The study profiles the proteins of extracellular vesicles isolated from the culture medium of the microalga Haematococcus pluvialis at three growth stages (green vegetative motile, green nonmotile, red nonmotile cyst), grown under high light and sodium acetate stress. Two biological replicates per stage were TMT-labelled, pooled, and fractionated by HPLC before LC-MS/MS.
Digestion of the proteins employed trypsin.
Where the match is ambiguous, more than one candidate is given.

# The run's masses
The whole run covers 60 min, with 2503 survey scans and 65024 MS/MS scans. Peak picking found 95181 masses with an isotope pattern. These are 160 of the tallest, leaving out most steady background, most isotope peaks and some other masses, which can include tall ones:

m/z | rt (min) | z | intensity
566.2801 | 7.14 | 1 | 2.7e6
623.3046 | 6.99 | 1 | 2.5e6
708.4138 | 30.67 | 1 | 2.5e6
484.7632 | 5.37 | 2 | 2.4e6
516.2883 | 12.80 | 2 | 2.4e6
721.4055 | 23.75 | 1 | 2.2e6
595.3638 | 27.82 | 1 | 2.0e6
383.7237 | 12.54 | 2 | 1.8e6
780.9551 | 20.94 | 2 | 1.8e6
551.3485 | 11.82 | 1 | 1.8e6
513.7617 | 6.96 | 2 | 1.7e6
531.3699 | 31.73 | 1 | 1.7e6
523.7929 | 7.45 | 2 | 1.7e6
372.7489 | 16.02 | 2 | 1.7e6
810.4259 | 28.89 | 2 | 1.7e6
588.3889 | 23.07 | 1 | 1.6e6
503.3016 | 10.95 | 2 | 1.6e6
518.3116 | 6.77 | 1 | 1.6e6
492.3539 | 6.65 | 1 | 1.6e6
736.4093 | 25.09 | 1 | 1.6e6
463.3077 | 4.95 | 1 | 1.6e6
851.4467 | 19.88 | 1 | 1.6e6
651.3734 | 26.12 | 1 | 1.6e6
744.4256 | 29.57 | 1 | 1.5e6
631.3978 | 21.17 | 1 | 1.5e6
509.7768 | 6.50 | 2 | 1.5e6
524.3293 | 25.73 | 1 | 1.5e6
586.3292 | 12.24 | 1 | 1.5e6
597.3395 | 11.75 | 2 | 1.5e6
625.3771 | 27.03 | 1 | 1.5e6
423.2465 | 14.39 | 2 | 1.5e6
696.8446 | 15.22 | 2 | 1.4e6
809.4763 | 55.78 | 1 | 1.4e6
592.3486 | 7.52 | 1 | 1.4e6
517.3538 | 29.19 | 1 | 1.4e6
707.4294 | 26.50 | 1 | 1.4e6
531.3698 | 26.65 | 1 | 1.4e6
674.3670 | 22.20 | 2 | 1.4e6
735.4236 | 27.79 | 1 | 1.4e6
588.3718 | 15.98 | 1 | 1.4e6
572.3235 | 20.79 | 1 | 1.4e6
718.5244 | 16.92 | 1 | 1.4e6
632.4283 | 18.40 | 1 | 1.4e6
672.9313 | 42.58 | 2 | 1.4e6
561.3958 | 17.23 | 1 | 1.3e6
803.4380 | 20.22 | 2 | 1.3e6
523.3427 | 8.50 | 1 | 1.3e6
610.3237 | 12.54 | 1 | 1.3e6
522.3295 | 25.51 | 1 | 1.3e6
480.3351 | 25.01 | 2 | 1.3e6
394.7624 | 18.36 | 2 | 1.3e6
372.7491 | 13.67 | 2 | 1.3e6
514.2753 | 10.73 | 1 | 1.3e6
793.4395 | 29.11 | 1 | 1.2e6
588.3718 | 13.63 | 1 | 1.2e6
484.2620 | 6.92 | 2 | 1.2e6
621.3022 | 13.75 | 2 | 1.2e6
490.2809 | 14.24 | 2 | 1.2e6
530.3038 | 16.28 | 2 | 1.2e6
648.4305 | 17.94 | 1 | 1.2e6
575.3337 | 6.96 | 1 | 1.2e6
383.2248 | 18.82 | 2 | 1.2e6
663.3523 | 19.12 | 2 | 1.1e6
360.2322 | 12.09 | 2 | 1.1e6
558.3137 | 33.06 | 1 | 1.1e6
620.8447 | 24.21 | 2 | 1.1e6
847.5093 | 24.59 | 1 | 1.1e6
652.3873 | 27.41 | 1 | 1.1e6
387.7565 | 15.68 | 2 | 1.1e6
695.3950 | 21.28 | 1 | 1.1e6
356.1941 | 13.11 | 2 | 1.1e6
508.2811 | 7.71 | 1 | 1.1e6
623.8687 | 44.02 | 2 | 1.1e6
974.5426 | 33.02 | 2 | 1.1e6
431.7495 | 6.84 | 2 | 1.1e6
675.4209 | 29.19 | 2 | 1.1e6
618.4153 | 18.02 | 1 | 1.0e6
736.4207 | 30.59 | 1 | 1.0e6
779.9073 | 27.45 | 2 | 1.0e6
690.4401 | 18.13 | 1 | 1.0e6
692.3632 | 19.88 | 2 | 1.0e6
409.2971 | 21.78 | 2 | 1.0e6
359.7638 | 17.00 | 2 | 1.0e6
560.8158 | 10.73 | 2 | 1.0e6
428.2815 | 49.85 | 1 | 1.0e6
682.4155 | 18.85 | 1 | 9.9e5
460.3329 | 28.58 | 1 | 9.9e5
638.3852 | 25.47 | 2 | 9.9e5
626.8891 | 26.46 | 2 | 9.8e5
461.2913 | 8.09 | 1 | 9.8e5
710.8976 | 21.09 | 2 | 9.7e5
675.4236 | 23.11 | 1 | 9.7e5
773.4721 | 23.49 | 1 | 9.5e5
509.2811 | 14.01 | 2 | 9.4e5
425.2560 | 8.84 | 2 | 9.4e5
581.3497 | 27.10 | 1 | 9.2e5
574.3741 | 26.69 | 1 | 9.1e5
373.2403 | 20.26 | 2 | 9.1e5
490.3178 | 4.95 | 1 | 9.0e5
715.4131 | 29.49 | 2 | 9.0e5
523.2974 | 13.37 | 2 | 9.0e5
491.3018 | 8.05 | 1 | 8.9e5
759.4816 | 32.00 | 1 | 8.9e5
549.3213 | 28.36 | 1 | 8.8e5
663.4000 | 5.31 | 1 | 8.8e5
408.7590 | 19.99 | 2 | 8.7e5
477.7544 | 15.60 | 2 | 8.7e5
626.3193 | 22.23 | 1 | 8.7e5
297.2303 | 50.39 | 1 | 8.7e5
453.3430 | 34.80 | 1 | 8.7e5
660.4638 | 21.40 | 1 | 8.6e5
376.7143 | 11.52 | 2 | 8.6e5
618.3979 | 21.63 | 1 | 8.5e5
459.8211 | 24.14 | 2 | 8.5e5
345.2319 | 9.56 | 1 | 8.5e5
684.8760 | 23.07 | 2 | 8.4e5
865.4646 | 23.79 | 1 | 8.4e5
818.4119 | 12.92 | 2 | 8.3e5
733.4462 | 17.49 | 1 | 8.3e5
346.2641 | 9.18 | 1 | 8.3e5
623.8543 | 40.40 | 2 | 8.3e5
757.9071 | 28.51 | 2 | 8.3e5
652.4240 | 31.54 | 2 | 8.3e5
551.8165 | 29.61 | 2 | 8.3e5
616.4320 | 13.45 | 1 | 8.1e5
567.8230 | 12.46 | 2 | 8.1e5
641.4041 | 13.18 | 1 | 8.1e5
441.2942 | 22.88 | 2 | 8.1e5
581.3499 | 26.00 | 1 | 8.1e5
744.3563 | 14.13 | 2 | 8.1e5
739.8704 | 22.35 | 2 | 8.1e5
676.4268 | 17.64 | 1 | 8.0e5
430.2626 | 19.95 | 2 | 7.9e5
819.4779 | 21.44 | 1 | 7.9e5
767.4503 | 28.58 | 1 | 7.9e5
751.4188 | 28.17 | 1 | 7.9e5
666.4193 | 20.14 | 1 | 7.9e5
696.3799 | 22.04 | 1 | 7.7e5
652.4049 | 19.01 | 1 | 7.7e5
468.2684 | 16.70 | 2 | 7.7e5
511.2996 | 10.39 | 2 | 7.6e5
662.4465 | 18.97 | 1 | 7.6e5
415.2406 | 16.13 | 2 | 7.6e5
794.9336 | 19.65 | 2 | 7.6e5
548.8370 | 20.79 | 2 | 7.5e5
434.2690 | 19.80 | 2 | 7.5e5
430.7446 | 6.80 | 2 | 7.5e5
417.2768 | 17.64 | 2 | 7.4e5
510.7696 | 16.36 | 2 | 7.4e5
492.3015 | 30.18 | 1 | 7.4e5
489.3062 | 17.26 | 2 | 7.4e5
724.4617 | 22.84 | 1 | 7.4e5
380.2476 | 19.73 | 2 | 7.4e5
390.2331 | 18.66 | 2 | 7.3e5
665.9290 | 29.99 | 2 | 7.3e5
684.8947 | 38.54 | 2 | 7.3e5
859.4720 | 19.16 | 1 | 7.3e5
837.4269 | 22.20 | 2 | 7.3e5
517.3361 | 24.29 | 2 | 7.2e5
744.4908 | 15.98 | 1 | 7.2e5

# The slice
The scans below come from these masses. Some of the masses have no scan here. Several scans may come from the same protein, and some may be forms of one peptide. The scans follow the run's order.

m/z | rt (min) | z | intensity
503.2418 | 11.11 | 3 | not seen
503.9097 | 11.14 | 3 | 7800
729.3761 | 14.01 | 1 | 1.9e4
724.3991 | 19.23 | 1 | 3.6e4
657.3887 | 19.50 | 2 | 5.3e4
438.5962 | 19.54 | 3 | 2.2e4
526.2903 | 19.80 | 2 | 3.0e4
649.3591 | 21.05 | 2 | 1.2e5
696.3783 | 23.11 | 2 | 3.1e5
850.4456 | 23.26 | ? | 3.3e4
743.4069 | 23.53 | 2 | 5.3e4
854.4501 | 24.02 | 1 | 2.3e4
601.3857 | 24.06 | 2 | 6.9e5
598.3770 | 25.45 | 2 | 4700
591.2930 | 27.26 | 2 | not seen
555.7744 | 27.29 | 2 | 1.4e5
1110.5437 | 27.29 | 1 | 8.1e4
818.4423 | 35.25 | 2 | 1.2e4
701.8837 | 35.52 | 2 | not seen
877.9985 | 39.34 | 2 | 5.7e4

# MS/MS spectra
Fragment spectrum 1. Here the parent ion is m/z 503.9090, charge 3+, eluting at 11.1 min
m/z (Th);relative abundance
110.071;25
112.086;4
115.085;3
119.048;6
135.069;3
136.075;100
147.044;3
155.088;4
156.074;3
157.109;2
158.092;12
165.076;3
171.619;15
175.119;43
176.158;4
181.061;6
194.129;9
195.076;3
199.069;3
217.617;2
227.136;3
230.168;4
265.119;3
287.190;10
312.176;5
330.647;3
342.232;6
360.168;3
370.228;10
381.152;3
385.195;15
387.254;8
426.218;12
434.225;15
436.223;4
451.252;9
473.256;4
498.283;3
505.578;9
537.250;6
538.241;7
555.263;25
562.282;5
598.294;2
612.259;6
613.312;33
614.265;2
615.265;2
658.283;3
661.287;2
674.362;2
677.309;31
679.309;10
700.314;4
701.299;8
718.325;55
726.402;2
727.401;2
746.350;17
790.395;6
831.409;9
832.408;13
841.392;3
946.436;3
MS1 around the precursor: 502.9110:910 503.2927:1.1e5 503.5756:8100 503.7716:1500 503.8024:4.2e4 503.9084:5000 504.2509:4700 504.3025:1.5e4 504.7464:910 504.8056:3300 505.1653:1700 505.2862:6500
Hits:
1) (tmt)-GM(ox)QDLYENHR as its M+2 isotope, secure, 99%
From: Acyltransferase (A0A873A8Y9, Haematococcus lacustris)
Labelled peaks:
mz,ion
175.119,y(1)
312.176,y(2)
426.218,y(3)
555.263,y(4)
718.325,y(5)
831.409,y(6)
946.436,y(7)
287.190,b(1)
434.225,b(2)
562.282,b(3)
677.309,b(4)
790.395,b(5)
157.109,y(1)-H2O
158.092,y(1)-NH3
537.250,y(4)-H2O
538.241,y(4)-NH3
700.314,y(5)-H2O
701.299,y(5)-NH3
370.228,b(2)-CH4SO
498.283,b(3)-CH4SO
613.312,b(4)-CH4SO
381.152,internal ENH
110.071,imm. H
112.086,imm. R-NH3
136.075,imm. Y
230.168,whole tag
832.408,y(6) iso1

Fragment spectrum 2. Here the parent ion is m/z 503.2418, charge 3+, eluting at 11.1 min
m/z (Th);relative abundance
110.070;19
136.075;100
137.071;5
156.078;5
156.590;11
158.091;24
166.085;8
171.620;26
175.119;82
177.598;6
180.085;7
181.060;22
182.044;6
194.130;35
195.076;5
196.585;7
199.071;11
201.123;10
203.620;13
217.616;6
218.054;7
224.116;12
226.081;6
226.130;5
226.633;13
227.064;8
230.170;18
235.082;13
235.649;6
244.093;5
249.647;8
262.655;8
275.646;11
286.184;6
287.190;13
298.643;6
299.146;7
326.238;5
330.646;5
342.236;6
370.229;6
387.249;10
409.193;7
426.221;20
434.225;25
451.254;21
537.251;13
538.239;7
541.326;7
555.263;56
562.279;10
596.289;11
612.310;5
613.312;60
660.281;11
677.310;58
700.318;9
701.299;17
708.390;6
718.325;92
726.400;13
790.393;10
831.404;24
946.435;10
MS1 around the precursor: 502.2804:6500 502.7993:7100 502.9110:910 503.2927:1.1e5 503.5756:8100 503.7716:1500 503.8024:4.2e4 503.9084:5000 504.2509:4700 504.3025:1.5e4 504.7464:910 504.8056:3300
Hits:
1) (tmt)-GM(ox)QDLYENHR, secure, 99%
From: Acyltransferase (A0A873A8Y9, Haematococcus lacustris)
Labelled peaks:
mz,ion
175.119,y(1)
156.590,y(2)²⁺
426.221,y(3)
555.263,y(4)
718.325,y(5)
831.404,y(6)
946.435,y(7)
287.190,b(1)
434.225,b(2)
562.279,b(3)
677.310,b(4)
790.393,b(5)
158.091,y(1)-NH3
409.193,y(3)-NH3
537.251,y(4)-H2O
538.239,y(4)-NH3
700.318,y(5)-H2O
701.299,y(5)-NH3
370.229,b(2)-CH4SO
613.312,b(4)-CH4SO
660.281,b(4)-NH3
726.400,b(5)-CH4SO
244.093,internal QD
110.070,imm. H
136.075,imm. Y
230.170,whole tag

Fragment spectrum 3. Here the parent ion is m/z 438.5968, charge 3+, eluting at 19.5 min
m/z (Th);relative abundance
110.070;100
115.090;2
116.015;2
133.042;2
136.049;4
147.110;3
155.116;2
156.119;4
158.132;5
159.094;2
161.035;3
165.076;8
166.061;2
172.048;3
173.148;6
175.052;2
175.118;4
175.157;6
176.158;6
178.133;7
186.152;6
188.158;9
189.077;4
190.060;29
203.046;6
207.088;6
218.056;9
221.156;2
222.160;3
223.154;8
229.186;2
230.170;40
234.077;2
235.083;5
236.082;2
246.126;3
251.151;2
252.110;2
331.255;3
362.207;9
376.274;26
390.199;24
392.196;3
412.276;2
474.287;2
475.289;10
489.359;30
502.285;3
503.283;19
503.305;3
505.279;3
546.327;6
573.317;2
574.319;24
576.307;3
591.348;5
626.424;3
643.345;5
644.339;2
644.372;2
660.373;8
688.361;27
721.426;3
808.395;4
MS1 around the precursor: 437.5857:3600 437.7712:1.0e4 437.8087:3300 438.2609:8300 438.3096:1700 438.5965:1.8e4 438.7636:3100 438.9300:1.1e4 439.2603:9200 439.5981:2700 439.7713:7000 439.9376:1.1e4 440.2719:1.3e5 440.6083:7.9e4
Hits:
1) (tmt)-C(cam)LANHLK(tmt), secure, 99%
From: Cysteine peptidase 3 (A0A8K1NY12, Haematococcus lacustris)
Labelled peaks:
mz,ion
376.274,y(1)
489.359,y(2)
390.199,b(1)
503.283,b(2)
574.319,b(3)
688.361,b(4)
808.395,b(5)-NH3
362.207,a(1)
475.289,a(2)
546.327,a(3)
223.154,internal HL-CO
251.151,internal HL
252.110,internal NH
110.070,imm. H
133.042,imm. C(cam)
230.170,whole tag

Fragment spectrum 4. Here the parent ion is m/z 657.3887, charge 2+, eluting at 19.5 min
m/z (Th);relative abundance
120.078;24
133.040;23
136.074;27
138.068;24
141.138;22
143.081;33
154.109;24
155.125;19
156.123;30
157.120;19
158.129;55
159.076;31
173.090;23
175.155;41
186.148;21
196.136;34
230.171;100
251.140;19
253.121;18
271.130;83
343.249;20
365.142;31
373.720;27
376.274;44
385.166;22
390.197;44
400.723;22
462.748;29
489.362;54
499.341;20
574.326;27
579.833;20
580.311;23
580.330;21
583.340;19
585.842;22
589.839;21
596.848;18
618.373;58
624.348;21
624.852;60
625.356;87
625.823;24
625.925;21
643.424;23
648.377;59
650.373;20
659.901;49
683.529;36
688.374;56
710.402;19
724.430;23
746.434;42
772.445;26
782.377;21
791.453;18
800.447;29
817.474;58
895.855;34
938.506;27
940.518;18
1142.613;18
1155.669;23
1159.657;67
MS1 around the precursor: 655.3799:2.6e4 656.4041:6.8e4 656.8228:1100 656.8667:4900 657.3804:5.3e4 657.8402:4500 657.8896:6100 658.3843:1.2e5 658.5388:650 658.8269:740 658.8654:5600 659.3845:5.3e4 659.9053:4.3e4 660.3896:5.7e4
Same neutral mass as scan 3, in a different charge state and at about the same time. Shared peaks include that scan's b(1), b(3), b(4), y(1) and y(2).
Hits:
1) (tmt)-C(cam)LANHLK(tmt), probable, 90%
From: Cysteine peptidase 3 (A0A8K1NY12, Haematococcus lacustris)
Labelled peaks:
mz,ion
376.274,y(1)
489.362,y(2)
390.197,b(1)
574.326,b(3)
688.374,b(4)
938.506,b(6)
648.377,parent-H2O²⁺
230.171,whole tag

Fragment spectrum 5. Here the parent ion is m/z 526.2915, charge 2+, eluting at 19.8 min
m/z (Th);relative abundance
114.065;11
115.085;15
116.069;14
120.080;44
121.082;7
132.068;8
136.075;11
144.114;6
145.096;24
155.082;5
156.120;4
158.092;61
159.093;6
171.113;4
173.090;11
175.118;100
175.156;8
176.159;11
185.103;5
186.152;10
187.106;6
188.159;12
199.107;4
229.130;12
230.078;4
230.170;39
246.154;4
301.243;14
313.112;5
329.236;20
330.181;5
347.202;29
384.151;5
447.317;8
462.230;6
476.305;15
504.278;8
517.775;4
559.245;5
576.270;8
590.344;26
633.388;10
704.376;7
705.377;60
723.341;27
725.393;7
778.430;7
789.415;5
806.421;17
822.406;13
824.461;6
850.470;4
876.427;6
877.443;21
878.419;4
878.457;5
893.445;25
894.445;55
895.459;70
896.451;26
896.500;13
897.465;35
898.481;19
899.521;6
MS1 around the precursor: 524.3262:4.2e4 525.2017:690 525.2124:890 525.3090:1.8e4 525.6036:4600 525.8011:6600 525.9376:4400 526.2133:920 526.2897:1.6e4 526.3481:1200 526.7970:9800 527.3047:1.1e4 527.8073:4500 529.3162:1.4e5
Hits:
1) (tmt)-VFNDTAR, secure, 99%
From: Ribonucleoside-diphosphate reductase (HaLaN_00482, A0A699YFY4, Haematococcus lacustris)
Labelled peaks:
mz,ion
175.118,y(1)
246.154,y(2)
347.202,y(3)
462.230,y(4)
576.270,y(5)
723.341,y(6)
329.236,b(1)
476.305,b(2)
590.344,b(3)
705.377,b(4)
806.421,b(5)
158.092,y(1)-NH3
229.130,y(2)-NH3
330.181,y(3)-NH3
559.245,y(5)-NH3
301.243,a(1)
778.430,a(5)
517.775,parent-NH3²⁺
145.096,internal TA-CO
155.082,internal TA-H2O
173.090,internal TA
230.078,internal ND
120.080,imm. F
230.170,whole tag
121.082,imm. F iso1
159.093,y(1)-NH3 iso1

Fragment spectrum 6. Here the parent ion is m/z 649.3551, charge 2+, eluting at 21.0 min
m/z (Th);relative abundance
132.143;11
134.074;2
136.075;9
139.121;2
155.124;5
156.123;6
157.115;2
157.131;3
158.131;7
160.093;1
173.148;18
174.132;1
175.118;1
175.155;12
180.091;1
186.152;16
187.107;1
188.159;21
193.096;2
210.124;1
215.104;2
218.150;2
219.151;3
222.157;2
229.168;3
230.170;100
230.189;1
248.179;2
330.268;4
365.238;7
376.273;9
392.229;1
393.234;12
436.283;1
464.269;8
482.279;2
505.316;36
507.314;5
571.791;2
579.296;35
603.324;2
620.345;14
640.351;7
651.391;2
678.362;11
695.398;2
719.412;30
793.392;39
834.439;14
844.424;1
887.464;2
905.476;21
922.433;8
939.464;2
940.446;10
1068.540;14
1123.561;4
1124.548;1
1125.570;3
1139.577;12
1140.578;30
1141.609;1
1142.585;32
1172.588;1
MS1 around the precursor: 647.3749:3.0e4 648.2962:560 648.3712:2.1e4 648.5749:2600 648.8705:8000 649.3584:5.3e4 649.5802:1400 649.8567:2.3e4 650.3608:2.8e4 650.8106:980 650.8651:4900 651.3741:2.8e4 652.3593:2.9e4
Hits:
1) (tmt)-YADVDEK(tmt), secure, 99%
From: Cysteine peptidase 3 (A0A8K1NY12, Haematococcus lacustris)
Labelled peaks:
mz,ion
376.273,y(1)
505.316,y(2)
620.345,y(3)
719.412,y(4)
834.439,y(5)
905.476,y(6)
393.234,b(1)
464.269,b(2)
579.296,b(3)
678.362,b(4)
793.392,b(5)
922.433,b(6)
887.464,y(6)-H2O
365.238,a(1)
640.351,parent-H2O²⁺
187.107,internal DV-CO
215.104,internal DV
136.075,imm. Y
230.170,whole tag

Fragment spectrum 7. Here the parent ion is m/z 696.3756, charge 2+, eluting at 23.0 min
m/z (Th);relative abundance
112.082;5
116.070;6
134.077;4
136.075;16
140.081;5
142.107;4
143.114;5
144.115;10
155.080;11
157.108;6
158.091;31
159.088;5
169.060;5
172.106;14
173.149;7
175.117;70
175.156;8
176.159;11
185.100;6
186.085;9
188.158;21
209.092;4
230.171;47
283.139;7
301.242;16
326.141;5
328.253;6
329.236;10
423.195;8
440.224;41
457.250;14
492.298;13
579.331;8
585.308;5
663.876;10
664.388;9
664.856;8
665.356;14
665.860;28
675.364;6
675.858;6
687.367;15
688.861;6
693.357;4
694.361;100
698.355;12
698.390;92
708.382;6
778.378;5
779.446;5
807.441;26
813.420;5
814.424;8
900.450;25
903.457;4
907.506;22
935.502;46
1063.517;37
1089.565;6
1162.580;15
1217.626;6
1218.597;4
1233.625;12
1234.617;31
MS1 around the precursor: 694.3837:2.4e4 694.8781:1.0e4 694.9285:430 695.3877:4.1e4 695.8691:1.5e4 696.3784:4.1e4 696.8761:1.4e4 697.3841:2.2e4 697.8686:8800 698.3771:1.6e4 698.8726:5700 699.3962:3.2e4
Hits:
1) (tmt)-VYSDLQPGQR, secure, 99%
From: Acyltransferase (A0A873A8Y9, Haematococcus lacustris)
Labelled peaks:
mz,ion
175.117,y(1)
457.250,y(4)
585.308,y(5)
698.390,y(6)
813.420,y(7)
900.450,y(8)
1063.517,y(9)
329.236,b(1)
492.298,b(2)
579.331,b(3)
694.361,b(4)
807.441,b(5)
935.502,b(6)
1089.565,b(8)
1217.626,b(9)
157.108,y(1)-H2O
158.091,y(1)-NH3
440.224,y(4)-NH3
301.242,a(1)
779.446,a(5)
907.506,a(6)
687.367,parent-H2O²⁺
155.080,internal PG
186.085,internal GQ
283.139,internal QPG
136.075,imm. Y
230.171,whole tag

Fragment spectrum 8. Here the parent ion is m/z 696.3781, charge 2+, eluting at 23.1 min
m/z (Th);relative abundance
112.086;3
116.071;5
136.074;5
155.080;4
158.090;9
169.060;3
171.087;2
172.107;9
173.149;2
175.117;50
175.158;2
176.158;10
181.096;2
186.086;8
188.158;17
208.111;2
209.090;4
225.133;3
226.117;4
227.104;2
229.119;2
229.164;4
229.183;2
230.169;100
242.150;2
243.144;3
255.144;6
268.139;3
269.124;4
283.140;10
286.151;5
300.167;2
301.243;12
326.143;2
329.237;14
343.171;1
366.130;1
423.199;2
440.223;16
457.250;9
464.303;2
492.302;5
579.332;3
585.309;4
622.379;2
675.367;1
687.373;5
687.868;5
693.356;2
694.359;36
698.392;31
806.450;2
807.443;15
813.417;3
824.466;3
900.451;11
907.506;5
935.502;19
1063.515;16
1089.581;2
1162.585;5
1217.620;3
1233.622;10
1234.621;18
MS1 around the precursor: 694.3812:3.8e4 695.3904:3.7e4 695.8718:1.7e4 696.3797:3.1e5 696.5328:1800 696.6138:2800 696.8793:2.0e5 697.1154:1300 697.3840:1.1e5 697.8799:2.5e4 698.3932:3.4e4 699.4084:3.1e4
The same precursor as scan 7 and at about the same time. The peaks in common include that scan's b(8), y(1), y(4), y(5), y(6), y(7), y(8) and y(9).
Hits:
1) (tmt)-VYSDLQPGQR, secure, 99%
From: Acyltransferase (A0A873A8Y9, Haematococcus lacustris)
Labelled peaks:
mz,ion
175.117,y(1)
457.250,y(4)
585.309,y(5)
698.392,y(6)
813.417,y(7)
900.451,y(8)
1063.515,y(9)
329.237,b(1)
492.302,b(2)
579.332,b(3)
694.359,b(4)
807.443,b(5)
935.502,b(6)
1089.581,b(8)
158.090,y(1)-NH3
286.151,y(2)-NH3
343.171,y(3)-NH3
440.223,y(4)-NH3
301.243,a(1)
464.303,a(2)
907.506,a(6)
687.373,parent-H2O²⁺
687.868,parent-NH3²⁺
155.080,internal PG
186.086,internal GQ
226.117,internal QP
229.119,internal DL
242.150,internal LQ
283.140,internal QPG
366.130,internal YSD
112.086,imm. R-NH3
136.074,imm. Y
230.169,whole tag

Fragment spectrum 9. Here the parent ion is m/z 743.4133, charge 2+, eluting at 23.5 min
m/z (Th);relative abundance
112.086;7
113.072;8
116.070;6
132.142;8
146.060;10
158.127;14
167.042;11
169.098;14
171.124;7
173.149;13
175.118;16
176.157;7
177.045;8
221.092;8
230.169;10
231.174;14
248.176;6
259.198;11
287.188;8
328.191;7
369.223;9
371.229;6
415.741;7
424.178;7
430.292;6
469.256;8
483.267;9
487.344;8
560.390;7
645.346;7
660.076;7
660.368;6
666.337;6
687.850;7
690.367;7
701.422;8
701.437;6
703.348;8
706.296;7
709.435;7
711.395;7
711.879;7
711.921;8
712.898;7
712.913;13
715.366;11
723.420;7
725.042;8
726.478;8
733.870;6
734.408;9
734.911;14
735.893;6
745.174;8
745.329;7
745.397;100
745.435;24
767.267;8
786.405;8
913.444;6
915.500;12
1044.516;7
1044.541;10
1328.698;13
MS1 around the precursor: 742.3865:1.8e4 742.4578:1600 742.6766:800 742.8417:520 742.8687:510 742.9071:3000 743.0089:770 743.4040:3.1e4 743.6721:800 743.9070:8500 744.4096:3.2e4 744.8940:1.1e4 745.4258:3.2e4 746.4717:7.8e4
Hits:
1) (tmt)-GVNSLAGSEVPAR, probable, 85%
From: Cysteine peptidase 3 (A0A8K1NY12, Haematococcus lacustris)
Labelled peaks:
mz,ion
175.118,y(1)
715.366,y(7)
786.405,y(8)
287.188,b(1)
915.500,b(8)
1044.541,b(9)
483.267,b(3)-NH3
734.408,parent-H2O²⁺
112.086,imm. R-NH3
230.169,whole tag
734.911,parent-H2O²⁺ iso1

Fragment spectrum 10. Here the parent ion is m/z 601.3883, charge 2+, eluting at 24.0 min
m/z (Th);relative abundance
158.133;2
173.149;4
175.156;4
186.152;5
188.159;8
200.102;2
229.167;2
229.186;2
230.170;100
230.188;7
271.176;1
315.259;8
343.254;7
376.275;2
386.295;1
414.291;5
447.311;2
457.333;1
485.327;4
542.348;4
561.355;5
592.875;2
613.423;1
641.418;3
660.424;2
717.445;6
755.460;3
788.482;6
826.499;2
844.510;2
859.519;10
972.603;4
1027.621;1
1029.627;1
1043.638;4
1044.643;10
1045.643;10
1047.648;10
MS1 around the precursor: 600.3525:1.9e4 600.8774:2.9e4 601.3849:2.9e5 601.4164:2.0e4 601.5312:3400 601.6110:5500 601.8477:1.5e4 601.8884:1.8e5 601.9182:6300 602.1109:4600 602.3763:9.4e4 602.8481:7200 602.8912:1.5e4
Hits:
1) (tmt)-LAAGVNAK(tmt), secure, 99%
From: Cysteine peptidase 3 (A0A8K1NY12, Haematococcus lacustris)
Labelled peaks:
mz,ion
376.275,y(1)
447.311,y(2)
561.355,y(3)
660.424,y(4)
717.445,y(5)
788.482,y(6)
859.519,y(7)
343.254,b(1)
414.291,b(2)
485.327,b(3)
542.348,b(4)
641.418,b(5)
755.460,b(6)
826.499,b(7)
315.259,a(1)
386.295,a(2)
457.333,a(3)
613.423,a(5)
592.875,parent-NH3²⁺
200.102,internal AAG
230.170,whole tag

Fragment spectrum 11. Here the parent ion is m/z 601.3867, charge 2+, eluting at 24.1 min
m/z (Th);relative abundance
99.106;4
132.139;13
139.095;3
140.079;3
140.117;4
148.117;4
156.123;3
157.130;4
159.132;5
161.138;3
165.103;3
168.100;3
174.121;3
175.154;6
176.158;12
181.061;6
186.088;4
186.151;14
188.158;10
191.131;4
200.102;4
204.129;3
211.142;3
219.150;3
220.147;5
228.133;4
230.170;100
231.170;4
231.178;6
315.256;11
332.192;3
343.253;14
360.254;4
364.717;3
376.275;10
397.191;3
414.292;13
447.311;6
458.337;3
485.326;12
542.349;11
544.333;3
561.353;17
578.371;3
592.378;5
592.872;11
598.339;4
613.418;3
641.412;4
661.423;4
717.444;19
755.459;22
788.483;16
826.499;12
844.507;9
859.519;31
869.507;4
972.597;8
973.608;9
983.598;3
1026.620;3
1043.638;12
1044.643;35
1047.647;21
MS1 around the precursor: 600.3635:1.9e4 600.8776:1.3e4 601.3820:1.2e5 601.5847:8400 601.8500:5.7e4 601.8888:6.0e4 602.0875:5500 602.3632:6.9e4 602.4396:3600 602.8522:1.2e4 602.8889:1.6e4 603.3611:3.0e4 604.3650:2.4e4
Same precursor as scan 10 and at about the same time. The peaks in common include scan 10's b(6), b(7), y(1), y(2), y(3), y(5), y(6) and y(7).
Hits:
1) (tmt)-LAAGVNAK(tmt), secure, 99%
From: Cysteine peptidase 3 (A0A8K1NY12, Haematococcus lacustris)
Labelled peaks:
mz,ion
376.275,y(1)
447.311,y(2)
561.353,y(3)
717.444,y(5)
788.483,y(6)
859.519,y(7)
343.253,b(1)
414.292,b(2)
485.326,b(3)
542.349,b(4)
641.412,b(5)
755.459,b(6)
826.499,b(7)
544.333,y(3)-NH3
315.256,a(1)
613.418,a(5)
592.378,parent-H2O²⁺
592.872,parent-NH3²⁺
200.102,internal AAG
228.133,internal AGV
230.170,whole tag

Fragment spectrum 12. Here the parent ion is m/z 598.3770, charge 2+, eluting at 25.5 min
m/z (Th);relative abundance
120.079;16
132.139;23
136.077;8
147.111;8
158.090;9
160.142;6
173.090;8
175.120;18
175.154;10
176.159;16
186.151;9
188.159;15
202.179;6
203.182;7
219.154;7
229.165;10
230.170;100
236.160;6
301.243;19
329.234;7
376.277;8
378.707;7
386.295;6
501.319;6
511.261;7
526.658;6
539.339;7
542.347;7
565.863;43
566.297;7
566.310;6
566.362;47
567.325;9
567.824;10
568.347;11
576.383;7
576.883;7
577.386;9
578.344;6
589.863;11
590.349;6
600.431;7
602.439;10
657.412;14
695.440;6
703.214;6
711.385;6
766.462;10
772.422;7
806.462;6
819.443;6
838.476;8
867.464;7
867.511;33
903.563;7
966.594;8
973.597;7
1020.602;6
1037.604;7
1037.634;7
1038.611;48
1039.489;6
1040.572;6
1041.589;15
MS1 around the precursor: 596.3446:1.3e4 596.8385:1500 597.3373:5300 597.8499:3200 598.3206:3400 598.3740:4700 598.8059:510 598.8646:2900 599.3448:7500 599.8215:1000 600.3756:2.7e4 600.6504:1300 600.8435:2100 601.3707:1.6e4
Hits:
1) (tmt)-VTAGVYK(tmt), favoured, 65%
From: Ribonucleoside-diphosphate reductase (HaLaN_00482, A0A699YFY4, Haematococcus lacustris), if the peptide is right
Labelled peaks:
mz,ion
376.277,y(1)
539.339,y(2)
695.440,y(4)
766.462,y(5)
867.511,y(6)
329.234,b(1)
501.319,b(3)
657.412,b(5)
301.243,a(1)
589.863,parent-NH3²⁺
136.077,imm. Y
230.170,whole tag

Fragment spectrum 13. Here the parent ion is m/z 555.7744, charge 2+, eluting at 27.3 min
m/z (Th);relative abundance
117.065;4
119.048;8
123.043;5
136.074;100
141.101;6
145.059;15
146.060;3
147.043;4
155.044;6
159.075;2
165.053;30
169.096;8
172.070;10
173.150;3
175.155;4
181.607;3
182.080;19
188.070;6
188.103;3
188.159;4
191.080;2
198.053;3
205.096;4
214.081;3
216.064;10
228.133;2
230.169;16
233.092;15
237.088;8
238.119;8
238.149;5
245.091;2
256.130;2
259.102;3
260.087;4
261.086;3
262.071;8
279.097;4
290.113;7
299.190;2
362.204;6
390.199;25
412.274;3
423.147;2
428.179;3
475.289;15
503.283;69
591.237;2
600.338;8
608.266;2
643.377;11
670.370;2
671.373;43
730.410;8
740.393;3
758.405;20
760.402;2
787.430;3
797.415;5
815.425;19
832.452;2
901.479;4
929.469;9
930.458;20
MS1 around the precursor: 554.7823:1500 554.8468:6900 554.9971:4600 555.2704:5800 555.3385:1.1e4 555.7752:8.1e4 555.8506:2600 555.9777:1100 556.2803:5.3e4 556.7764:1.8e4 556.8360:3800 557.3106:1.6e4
Hits:
1) (tmt)-C(cam)LPASGNY, secure, 99%
From: Cysteine peptidase 3 (A0A8K1NY12, Haematococcus lacustris)
Labelled peaks:
mz,ion
182.080,y(1)
608.266,y(6)
390.199,b(1)
503.283,b(2)
600.338,b(3)
671.373,b(4)
758.405,b(5)
815.425,b(6)
929.469,b(7)
279.097,y(2)-NH3
423.147,y(4)-NH3
591.237,y(6)-NH3
740.393,b(5)-H2O
797.415,b(6)-H2O
362.204,a(1)
475.289,a(2)
643.377,a(4)
730.410,a(5)
787.430,a(6)
901.479,a(7)
117.065,internal SG-CO
141.101,internal PA-CO
145.059,internal SG
159.075,internal AS
169.096,internal PA
172.070,internal GN
238.119,internal PAS-H2O
256.130,internal PAS
259.102,internal SGN
136.074,imm. Y
230.169,whole tag

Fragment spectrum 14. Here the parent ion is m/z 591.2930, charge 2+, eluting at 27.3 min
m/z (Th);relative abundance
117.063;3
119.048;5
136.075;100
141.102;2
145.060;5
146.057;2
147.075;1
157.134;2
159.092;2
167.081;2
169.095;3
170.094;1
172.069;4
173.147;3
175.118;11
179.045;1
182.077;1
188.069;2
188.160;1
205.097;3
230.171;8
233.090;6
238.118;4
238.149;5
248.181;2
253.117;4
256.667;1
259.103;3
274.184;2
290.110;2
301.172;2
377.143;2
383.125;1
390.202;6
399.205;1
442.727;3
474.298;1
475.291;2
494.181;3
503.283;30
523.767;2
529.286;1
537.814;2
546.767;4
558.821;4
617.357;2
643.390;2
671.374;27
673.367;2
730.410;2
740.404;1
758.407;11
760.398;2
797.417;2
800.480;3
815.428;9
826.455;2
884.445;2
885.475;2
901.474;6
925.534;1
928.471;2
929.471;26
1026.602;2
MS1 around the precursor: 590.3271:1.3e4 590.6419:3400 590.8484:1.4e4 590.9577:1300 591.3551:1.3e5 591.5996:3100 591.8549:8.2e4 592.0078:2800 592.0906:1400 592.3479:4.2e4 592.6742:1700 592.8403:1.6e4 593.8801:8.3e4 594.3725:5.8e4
Relative to scan 13, this peptide measures about 71.04 Da heavier. The peaks in common include scan 13's b(1), b(2), b(4), b(5), b(6) and b(7). Moved by the same mass: that scan's y(1) to 253.117 (y(2) here).
Hits:
1) (tmt)-C(cam)LPASGNYA, secure, 99%
From: Cysteine peptidase 3 (A0A8K1NY12, Haematococcus lacustris)
Labelled peaks:
mz,ion
253.117,y(2)
390.202,b(1)
503.283,b(2)
671.374,b(4)
758.407,b(5)
815.428,b(6)
929.471,b(7)
740.404,b(5)-H2O
797.417,b(6)-H2O
475.291,a(2)
730.410,a(5)
901.474,a(7)
145.060,internal SG
259.103,internal SGN
136.075,imm. Y
230.171,whole tag

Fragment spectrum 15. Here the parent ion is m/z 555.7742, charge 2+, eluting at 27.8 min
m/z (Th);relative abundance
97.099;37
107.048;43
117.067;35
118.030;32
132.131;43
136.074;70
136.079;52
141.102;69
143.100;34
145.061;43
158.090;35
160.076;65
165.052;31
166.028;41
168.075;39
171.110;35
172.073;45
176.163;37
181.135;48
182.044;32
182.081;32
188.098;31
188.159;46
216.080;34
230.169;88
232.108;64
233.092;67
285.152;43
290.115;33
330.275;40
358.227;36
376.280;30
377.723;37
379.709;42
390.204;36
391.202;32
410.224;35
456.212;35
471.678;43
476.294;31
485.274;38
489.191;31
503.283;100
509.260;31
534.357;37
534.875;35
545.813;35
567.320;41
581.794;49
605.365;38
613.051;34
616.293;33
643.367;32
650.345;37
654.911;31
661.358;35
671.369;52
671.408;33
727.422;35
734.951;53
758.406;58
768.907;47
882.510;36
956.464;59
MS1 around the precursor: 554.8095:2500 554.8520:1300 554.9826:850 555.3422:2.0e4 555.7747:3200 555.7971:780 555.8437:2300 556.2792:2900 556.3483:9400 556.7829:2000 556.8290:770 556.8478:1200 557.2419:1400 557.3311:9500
The same precursor as scan 13. Recurring here: scan 13's b(1), b(2), b(4), b(5) and y(1).
Hits:
1) (tmt)-C(cam)LPASGNY, favoured, 70%
From: Cysteine peptidase 3 (A0A8K1NY12, Haematococcus lacustris), if the peptide is right
Labelled peaks:
mz,ion
182.081,y(1)
390.204,b(1)
503.283,b(2)
671.369,b(4)
758.406,b(5)
485.274,b(2)-H2O
136.074,imm. Y
230.169,whole tag

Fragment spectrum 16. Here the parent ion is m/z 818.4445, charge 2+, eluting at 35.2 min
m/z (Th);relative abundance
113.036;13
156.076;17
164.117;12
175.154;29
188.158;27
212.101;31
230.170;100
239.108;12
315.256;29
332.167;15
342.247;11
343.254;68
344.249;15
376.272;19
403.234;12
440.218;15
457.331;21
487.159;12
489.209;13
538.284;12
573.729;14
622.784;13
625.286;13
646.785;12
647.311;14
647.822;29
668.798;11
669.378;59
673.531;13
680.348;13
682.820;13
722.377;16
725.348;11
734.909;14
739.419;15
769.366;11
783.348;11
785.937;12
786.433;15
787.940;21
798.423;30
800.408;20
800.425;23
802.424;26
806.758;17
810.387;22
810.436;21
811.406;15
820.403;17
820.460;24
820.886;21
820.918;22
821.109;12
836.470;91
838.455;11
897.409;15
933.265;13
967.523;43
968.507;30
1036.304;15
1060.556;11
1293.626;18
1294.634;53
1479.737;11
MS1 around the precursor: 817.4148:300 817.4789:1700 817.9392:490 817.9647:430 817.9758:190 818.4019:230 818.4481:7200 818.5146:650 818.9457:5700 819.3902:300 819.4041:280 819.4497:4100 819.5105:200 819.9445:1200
Hits:
1) (tmt)-LPNDMPYAEK(tmt), secure, 98%
From: ABC transporter domain-containing protein (HaLaN_15859, A0A699ZB92, Haematococcus lacustris)
Labelled peaks:
mz,ion
376.272,y(1)
739.419,y(4)
836.470,y(5)
967.523,y(6)
1293.626,y(9)
647.311,y(9)²⁺
343.254,b(1)
669.378,b(4)
800.425,b(5)
315.256,a(1)
230.170,whole tag

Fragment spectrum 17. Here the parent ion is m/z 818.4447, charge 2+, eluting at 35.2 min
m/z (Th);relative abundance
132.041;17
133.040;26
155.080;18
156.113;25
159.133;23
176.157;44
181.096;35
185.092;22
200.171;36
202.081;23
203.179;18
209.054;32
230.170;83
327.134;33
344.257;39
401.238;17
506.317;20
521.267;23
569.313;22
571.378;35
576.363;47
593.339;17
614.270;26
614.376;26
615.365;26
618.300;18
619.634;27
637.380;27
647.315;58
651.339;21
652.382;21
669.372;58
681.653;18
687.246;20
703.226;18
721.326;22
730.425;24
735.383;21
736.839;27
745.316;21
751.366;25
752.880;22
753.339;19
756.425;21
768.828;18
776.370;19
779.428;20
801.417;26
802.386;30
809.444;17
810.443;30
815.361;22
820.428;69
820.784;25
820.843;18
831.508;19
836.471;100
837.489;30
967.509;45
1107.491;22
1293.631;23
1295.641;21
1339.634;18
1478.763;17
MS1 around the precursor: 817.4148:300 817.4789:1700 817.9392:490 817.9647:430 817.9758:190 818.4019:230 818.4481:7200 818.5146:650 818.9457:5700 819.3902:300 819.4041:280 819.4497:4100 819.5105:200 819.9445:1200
Same precursor as scan 16 and at about the same time. Shared peaks include that scan's b(4), y(5), y(6), y(9) and y(9)²⁺.
Hits:
1) (tmt)-LPNDMPYAEK(tmt), probable, 90%
From: ABC transporter domain-containing protein (HaLaN_15859, A0A699ZB92, Haematococcus lacustris)
Labelled peaks:
mz,ion
576.363,y(3)
836.471,y(5)
967.509,y(6)
1293.631,y(9)
647.315,y(9)²⁺
669.372,b(4)
809.444,parent-H2O²⁺
230.170,whole tag

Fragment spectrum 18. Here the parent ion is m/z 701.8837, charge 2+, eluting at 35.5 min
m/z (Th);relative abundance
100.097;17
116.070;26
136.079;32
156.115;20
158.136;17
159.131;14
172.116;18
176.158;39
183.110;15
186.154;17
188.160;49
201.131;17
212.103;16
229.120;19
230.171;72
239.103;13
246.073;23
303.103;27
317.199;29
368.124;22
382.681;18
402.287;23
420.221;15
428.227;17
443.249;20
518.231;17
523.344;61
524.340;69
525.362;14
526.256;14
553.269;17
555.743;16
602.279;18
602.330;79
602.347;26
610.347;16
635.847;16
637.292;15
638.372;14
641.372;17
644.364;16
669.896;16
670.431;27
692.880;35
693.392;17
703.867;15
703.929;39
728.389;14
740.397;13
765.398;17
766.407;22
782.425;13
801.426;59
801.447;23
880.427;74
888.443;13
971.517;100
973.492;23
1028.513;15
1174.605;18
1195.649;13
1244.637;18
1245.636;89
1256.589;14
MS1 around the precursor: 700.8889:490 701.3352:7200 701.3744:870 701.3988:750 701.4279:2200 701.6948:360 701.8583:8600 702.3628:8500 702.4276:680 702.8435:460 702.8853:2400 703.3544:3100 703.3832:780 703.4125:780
Hits:
1) (tmt)-SLGDYDFK(tmt), uncertain, 60%
From: PPM-type phosphatase domain-containing protein (HaLaN_00795, A0A699YH37, Haematococcus lacustris), if the peptide is right
Labelled peaks:
mz,ion
523.344,y(2)
638.372,y(3)
801.426,y(4)
973.492,y(6)
317.199,b(1)
602.330,b(4)
765.398,b(5)
880.427,b(6)
402.287,a(2)
692.880,parent-H2O²⁺
230.171,whole tag

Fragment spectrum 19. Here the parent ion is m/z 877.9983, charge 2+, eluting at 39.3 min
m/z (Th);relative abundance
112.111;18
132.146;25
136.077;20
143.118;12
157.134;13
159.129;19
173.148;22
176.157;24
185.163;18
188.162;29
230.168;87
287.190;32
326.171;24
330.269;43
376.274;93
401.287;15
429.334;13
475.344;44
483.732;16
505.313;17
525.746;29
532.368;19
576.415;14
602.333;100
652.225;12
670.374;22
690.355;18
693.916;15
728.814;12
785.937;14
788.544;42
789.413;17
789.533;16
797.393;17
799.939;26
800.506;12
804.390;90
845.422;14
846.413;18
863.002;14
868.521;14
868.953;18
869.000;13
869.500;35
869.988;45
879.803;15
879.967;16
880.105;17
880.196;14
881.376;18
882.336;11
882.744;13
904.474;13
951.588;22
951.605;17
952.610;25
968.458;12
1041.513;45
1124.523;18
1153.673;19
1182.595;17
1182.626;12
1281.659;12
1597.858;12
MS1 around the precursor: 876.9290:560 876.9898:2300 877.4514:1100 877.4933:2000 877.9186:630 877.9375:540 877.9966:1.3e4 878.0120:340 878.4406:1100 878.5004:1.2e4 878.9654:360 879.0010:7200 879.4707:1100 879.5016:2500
Hits:
1) (tmt)-GISDSDYTLVVK(tmt), secure, 99%
From: Golgi apparatus protein 1 (HaLaN_27172, A0A6A0A7T4, Haematococcus lacustris)
Labelled peaks:
mz,ion
376.274,y(1)
475.344,y(2)
788.544,y(5)
951.605,y(6)
1153.673,y(8)
287.190,b(1)
602.333,b(4)
804.390,b(6)
869.000,parent-H2O²⁺
136.077,imm. Y
230.168,whole tag

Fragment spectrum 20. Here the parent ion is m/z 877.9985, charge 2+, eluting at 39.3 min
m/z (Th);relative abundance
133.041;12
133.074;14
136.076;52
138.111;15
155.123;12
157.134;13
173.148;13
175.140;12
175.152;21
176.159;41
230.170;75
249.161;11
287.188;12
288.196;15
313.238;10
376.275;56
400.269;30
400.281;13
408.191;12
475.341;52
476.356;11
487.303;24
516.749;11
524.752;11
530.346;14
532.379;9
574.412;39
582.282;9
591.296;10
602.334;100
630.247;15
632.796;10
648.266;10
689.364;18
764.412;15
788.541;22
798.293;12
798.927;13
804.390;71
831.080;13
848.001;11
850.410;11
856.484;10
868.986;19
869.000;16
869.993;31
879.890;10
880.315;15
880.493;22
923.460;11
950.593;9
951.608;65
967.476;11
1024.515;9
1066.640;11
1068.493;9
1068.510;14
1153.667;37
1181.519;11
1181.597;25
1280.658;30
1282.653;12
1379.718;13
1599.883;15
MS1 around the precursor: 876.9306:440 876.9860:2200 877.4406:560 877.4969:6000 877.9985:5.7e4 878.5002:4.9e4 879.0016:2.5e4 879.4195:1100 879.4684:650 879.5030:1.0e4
The same precursor as scan 19 and at about the same time. Recurring here: scan 19's b(1), b(4), b(6), y(1), y(2), y(5), y(6) and y(8).
Hits:
1) (tmt)-GISDSDYTLVVK(tmt), secure, 99%
From: Golgi apparatus protein 1 (HaLaN_27172, A0A6A0A7T4, Haematococcus lacustris)
Labelled peaks:
mz,ion
376.275,y(1)
475.341,y(2)
574.412,y(3)
788.541,y(5)
951.608,y(6)
1066.640,y(7)
1153.667,y(8)
287.188,b(1)
400.281,b(2)
487.303,b(3)
602.334,b(4)
689.364,b(5)
804.390,b(6)
1068.510,b(8)
1181.597,b(9)
1280.658,b(10)
1379.718,b(11)
869.000,parent-H2O²⁺
136.076,imm. Y
230.170,whole tag

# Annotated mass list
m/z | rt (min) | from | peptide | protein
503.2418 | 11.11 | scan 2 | (tmt)-GM(ox)QDLYENHR | Acyltransferase (A0A873A8Y9)
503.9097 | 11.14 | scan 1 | (tmt)-GM(ox)QDLYENHR as its M+2 isotope | Acyltransferase (A0A873A8Y9)
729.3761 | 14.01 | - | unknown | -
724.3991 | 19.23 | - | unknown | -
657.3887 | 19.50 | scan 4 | (tmt)-C(cam)LANHLK(tmt) | Cysteine peptidase 3 (A0A8K1NY12)
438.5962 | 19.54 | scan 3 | (tmt)-C(cam)LANHLK(tmt) | Cysteine peptidase 3 (A0A8K1NY12)
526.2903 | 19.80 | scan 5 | (tmt)-VFNDTAR | Ribonucleoside-diphosphate reductase (A0A699YFY4)
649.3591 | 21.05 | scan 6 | (tmt)-YADVDEK(tmt) | Cysteine peptidase 3 (A0A8K1NY12)
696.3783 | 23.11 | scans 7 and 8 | (tmt)-VYSDLQPGQR | Acyltransferase (A0A873A8Y9)
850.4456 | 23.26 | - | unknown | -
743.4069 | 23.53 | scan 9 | (tmt)-GVNSLAGSEVPAR | Cysteine peptidase 3 (A0A8K1NY12)
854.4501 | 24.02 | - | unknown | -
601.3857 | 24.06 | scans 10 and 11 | (tmt)-LAAGVNAK(tmt) | Cysteine peptidase 3 (A0A8K1NY12)
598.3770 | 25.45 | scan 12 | (tmt)-VTAGVYK(tmt) (uncertain) | Ribonucleoside-diphosphate reductase (A0A699YFY4), if the peptide is right
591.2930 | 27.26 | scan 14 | (tmt)-C(cam)LPASGNYA | Cysteine peptidase 3 (A0A8K1NY12)
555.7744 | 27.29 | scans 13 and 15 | (tmt)-C(cam)LPASGNY | Cysteine peptidase 3 (A0A8K1NY12)
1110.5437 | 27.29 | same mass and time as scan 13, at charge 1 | (tmt)-C(cam)LPASGNY | Cysteine peptidase 3 (A0A8K1NY12)
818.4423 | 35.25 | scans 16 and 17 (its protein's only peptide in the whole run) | (tmt)-LPNDMPYAEK(tmt) | ABC transporter domain-containing protein (A0A699ZB92) (rests on one peptide)
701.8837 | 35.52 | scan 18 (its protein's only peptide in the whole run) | (tmt)-SLGDYDFK(tmt) (uncertain) | PPM-type phosphatase domain-containing protein (A0A699YH37), if the peptide is right (rests on one peptide)
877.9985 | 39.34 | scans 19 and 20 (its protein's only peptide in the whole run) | (tmt)-GISDSDYTLVVK(tmt) | Golgi apparatus protein 1 (A0A6A0A7T4) (rests on one peptide)

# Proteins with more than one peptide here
- Scans 1, 2, 7 and 8: 2 peptides of Acyltransferase (A0A873A8Y9, Haematococcus lacustris). These scans cover residues 19-28 and 307-316 of its 329 residues.
- Scans 3, 4, 6, 9, 10, 11, 13 and 14: 6 peptides of Cysteine peptidase 3 (A0A8K1NY12, Haematococcus lacustris). These scans cover residues 64-76, 142-148, 246-252, 346-353 and 455-463 of its 504 residues. Scan 15 may belong here too.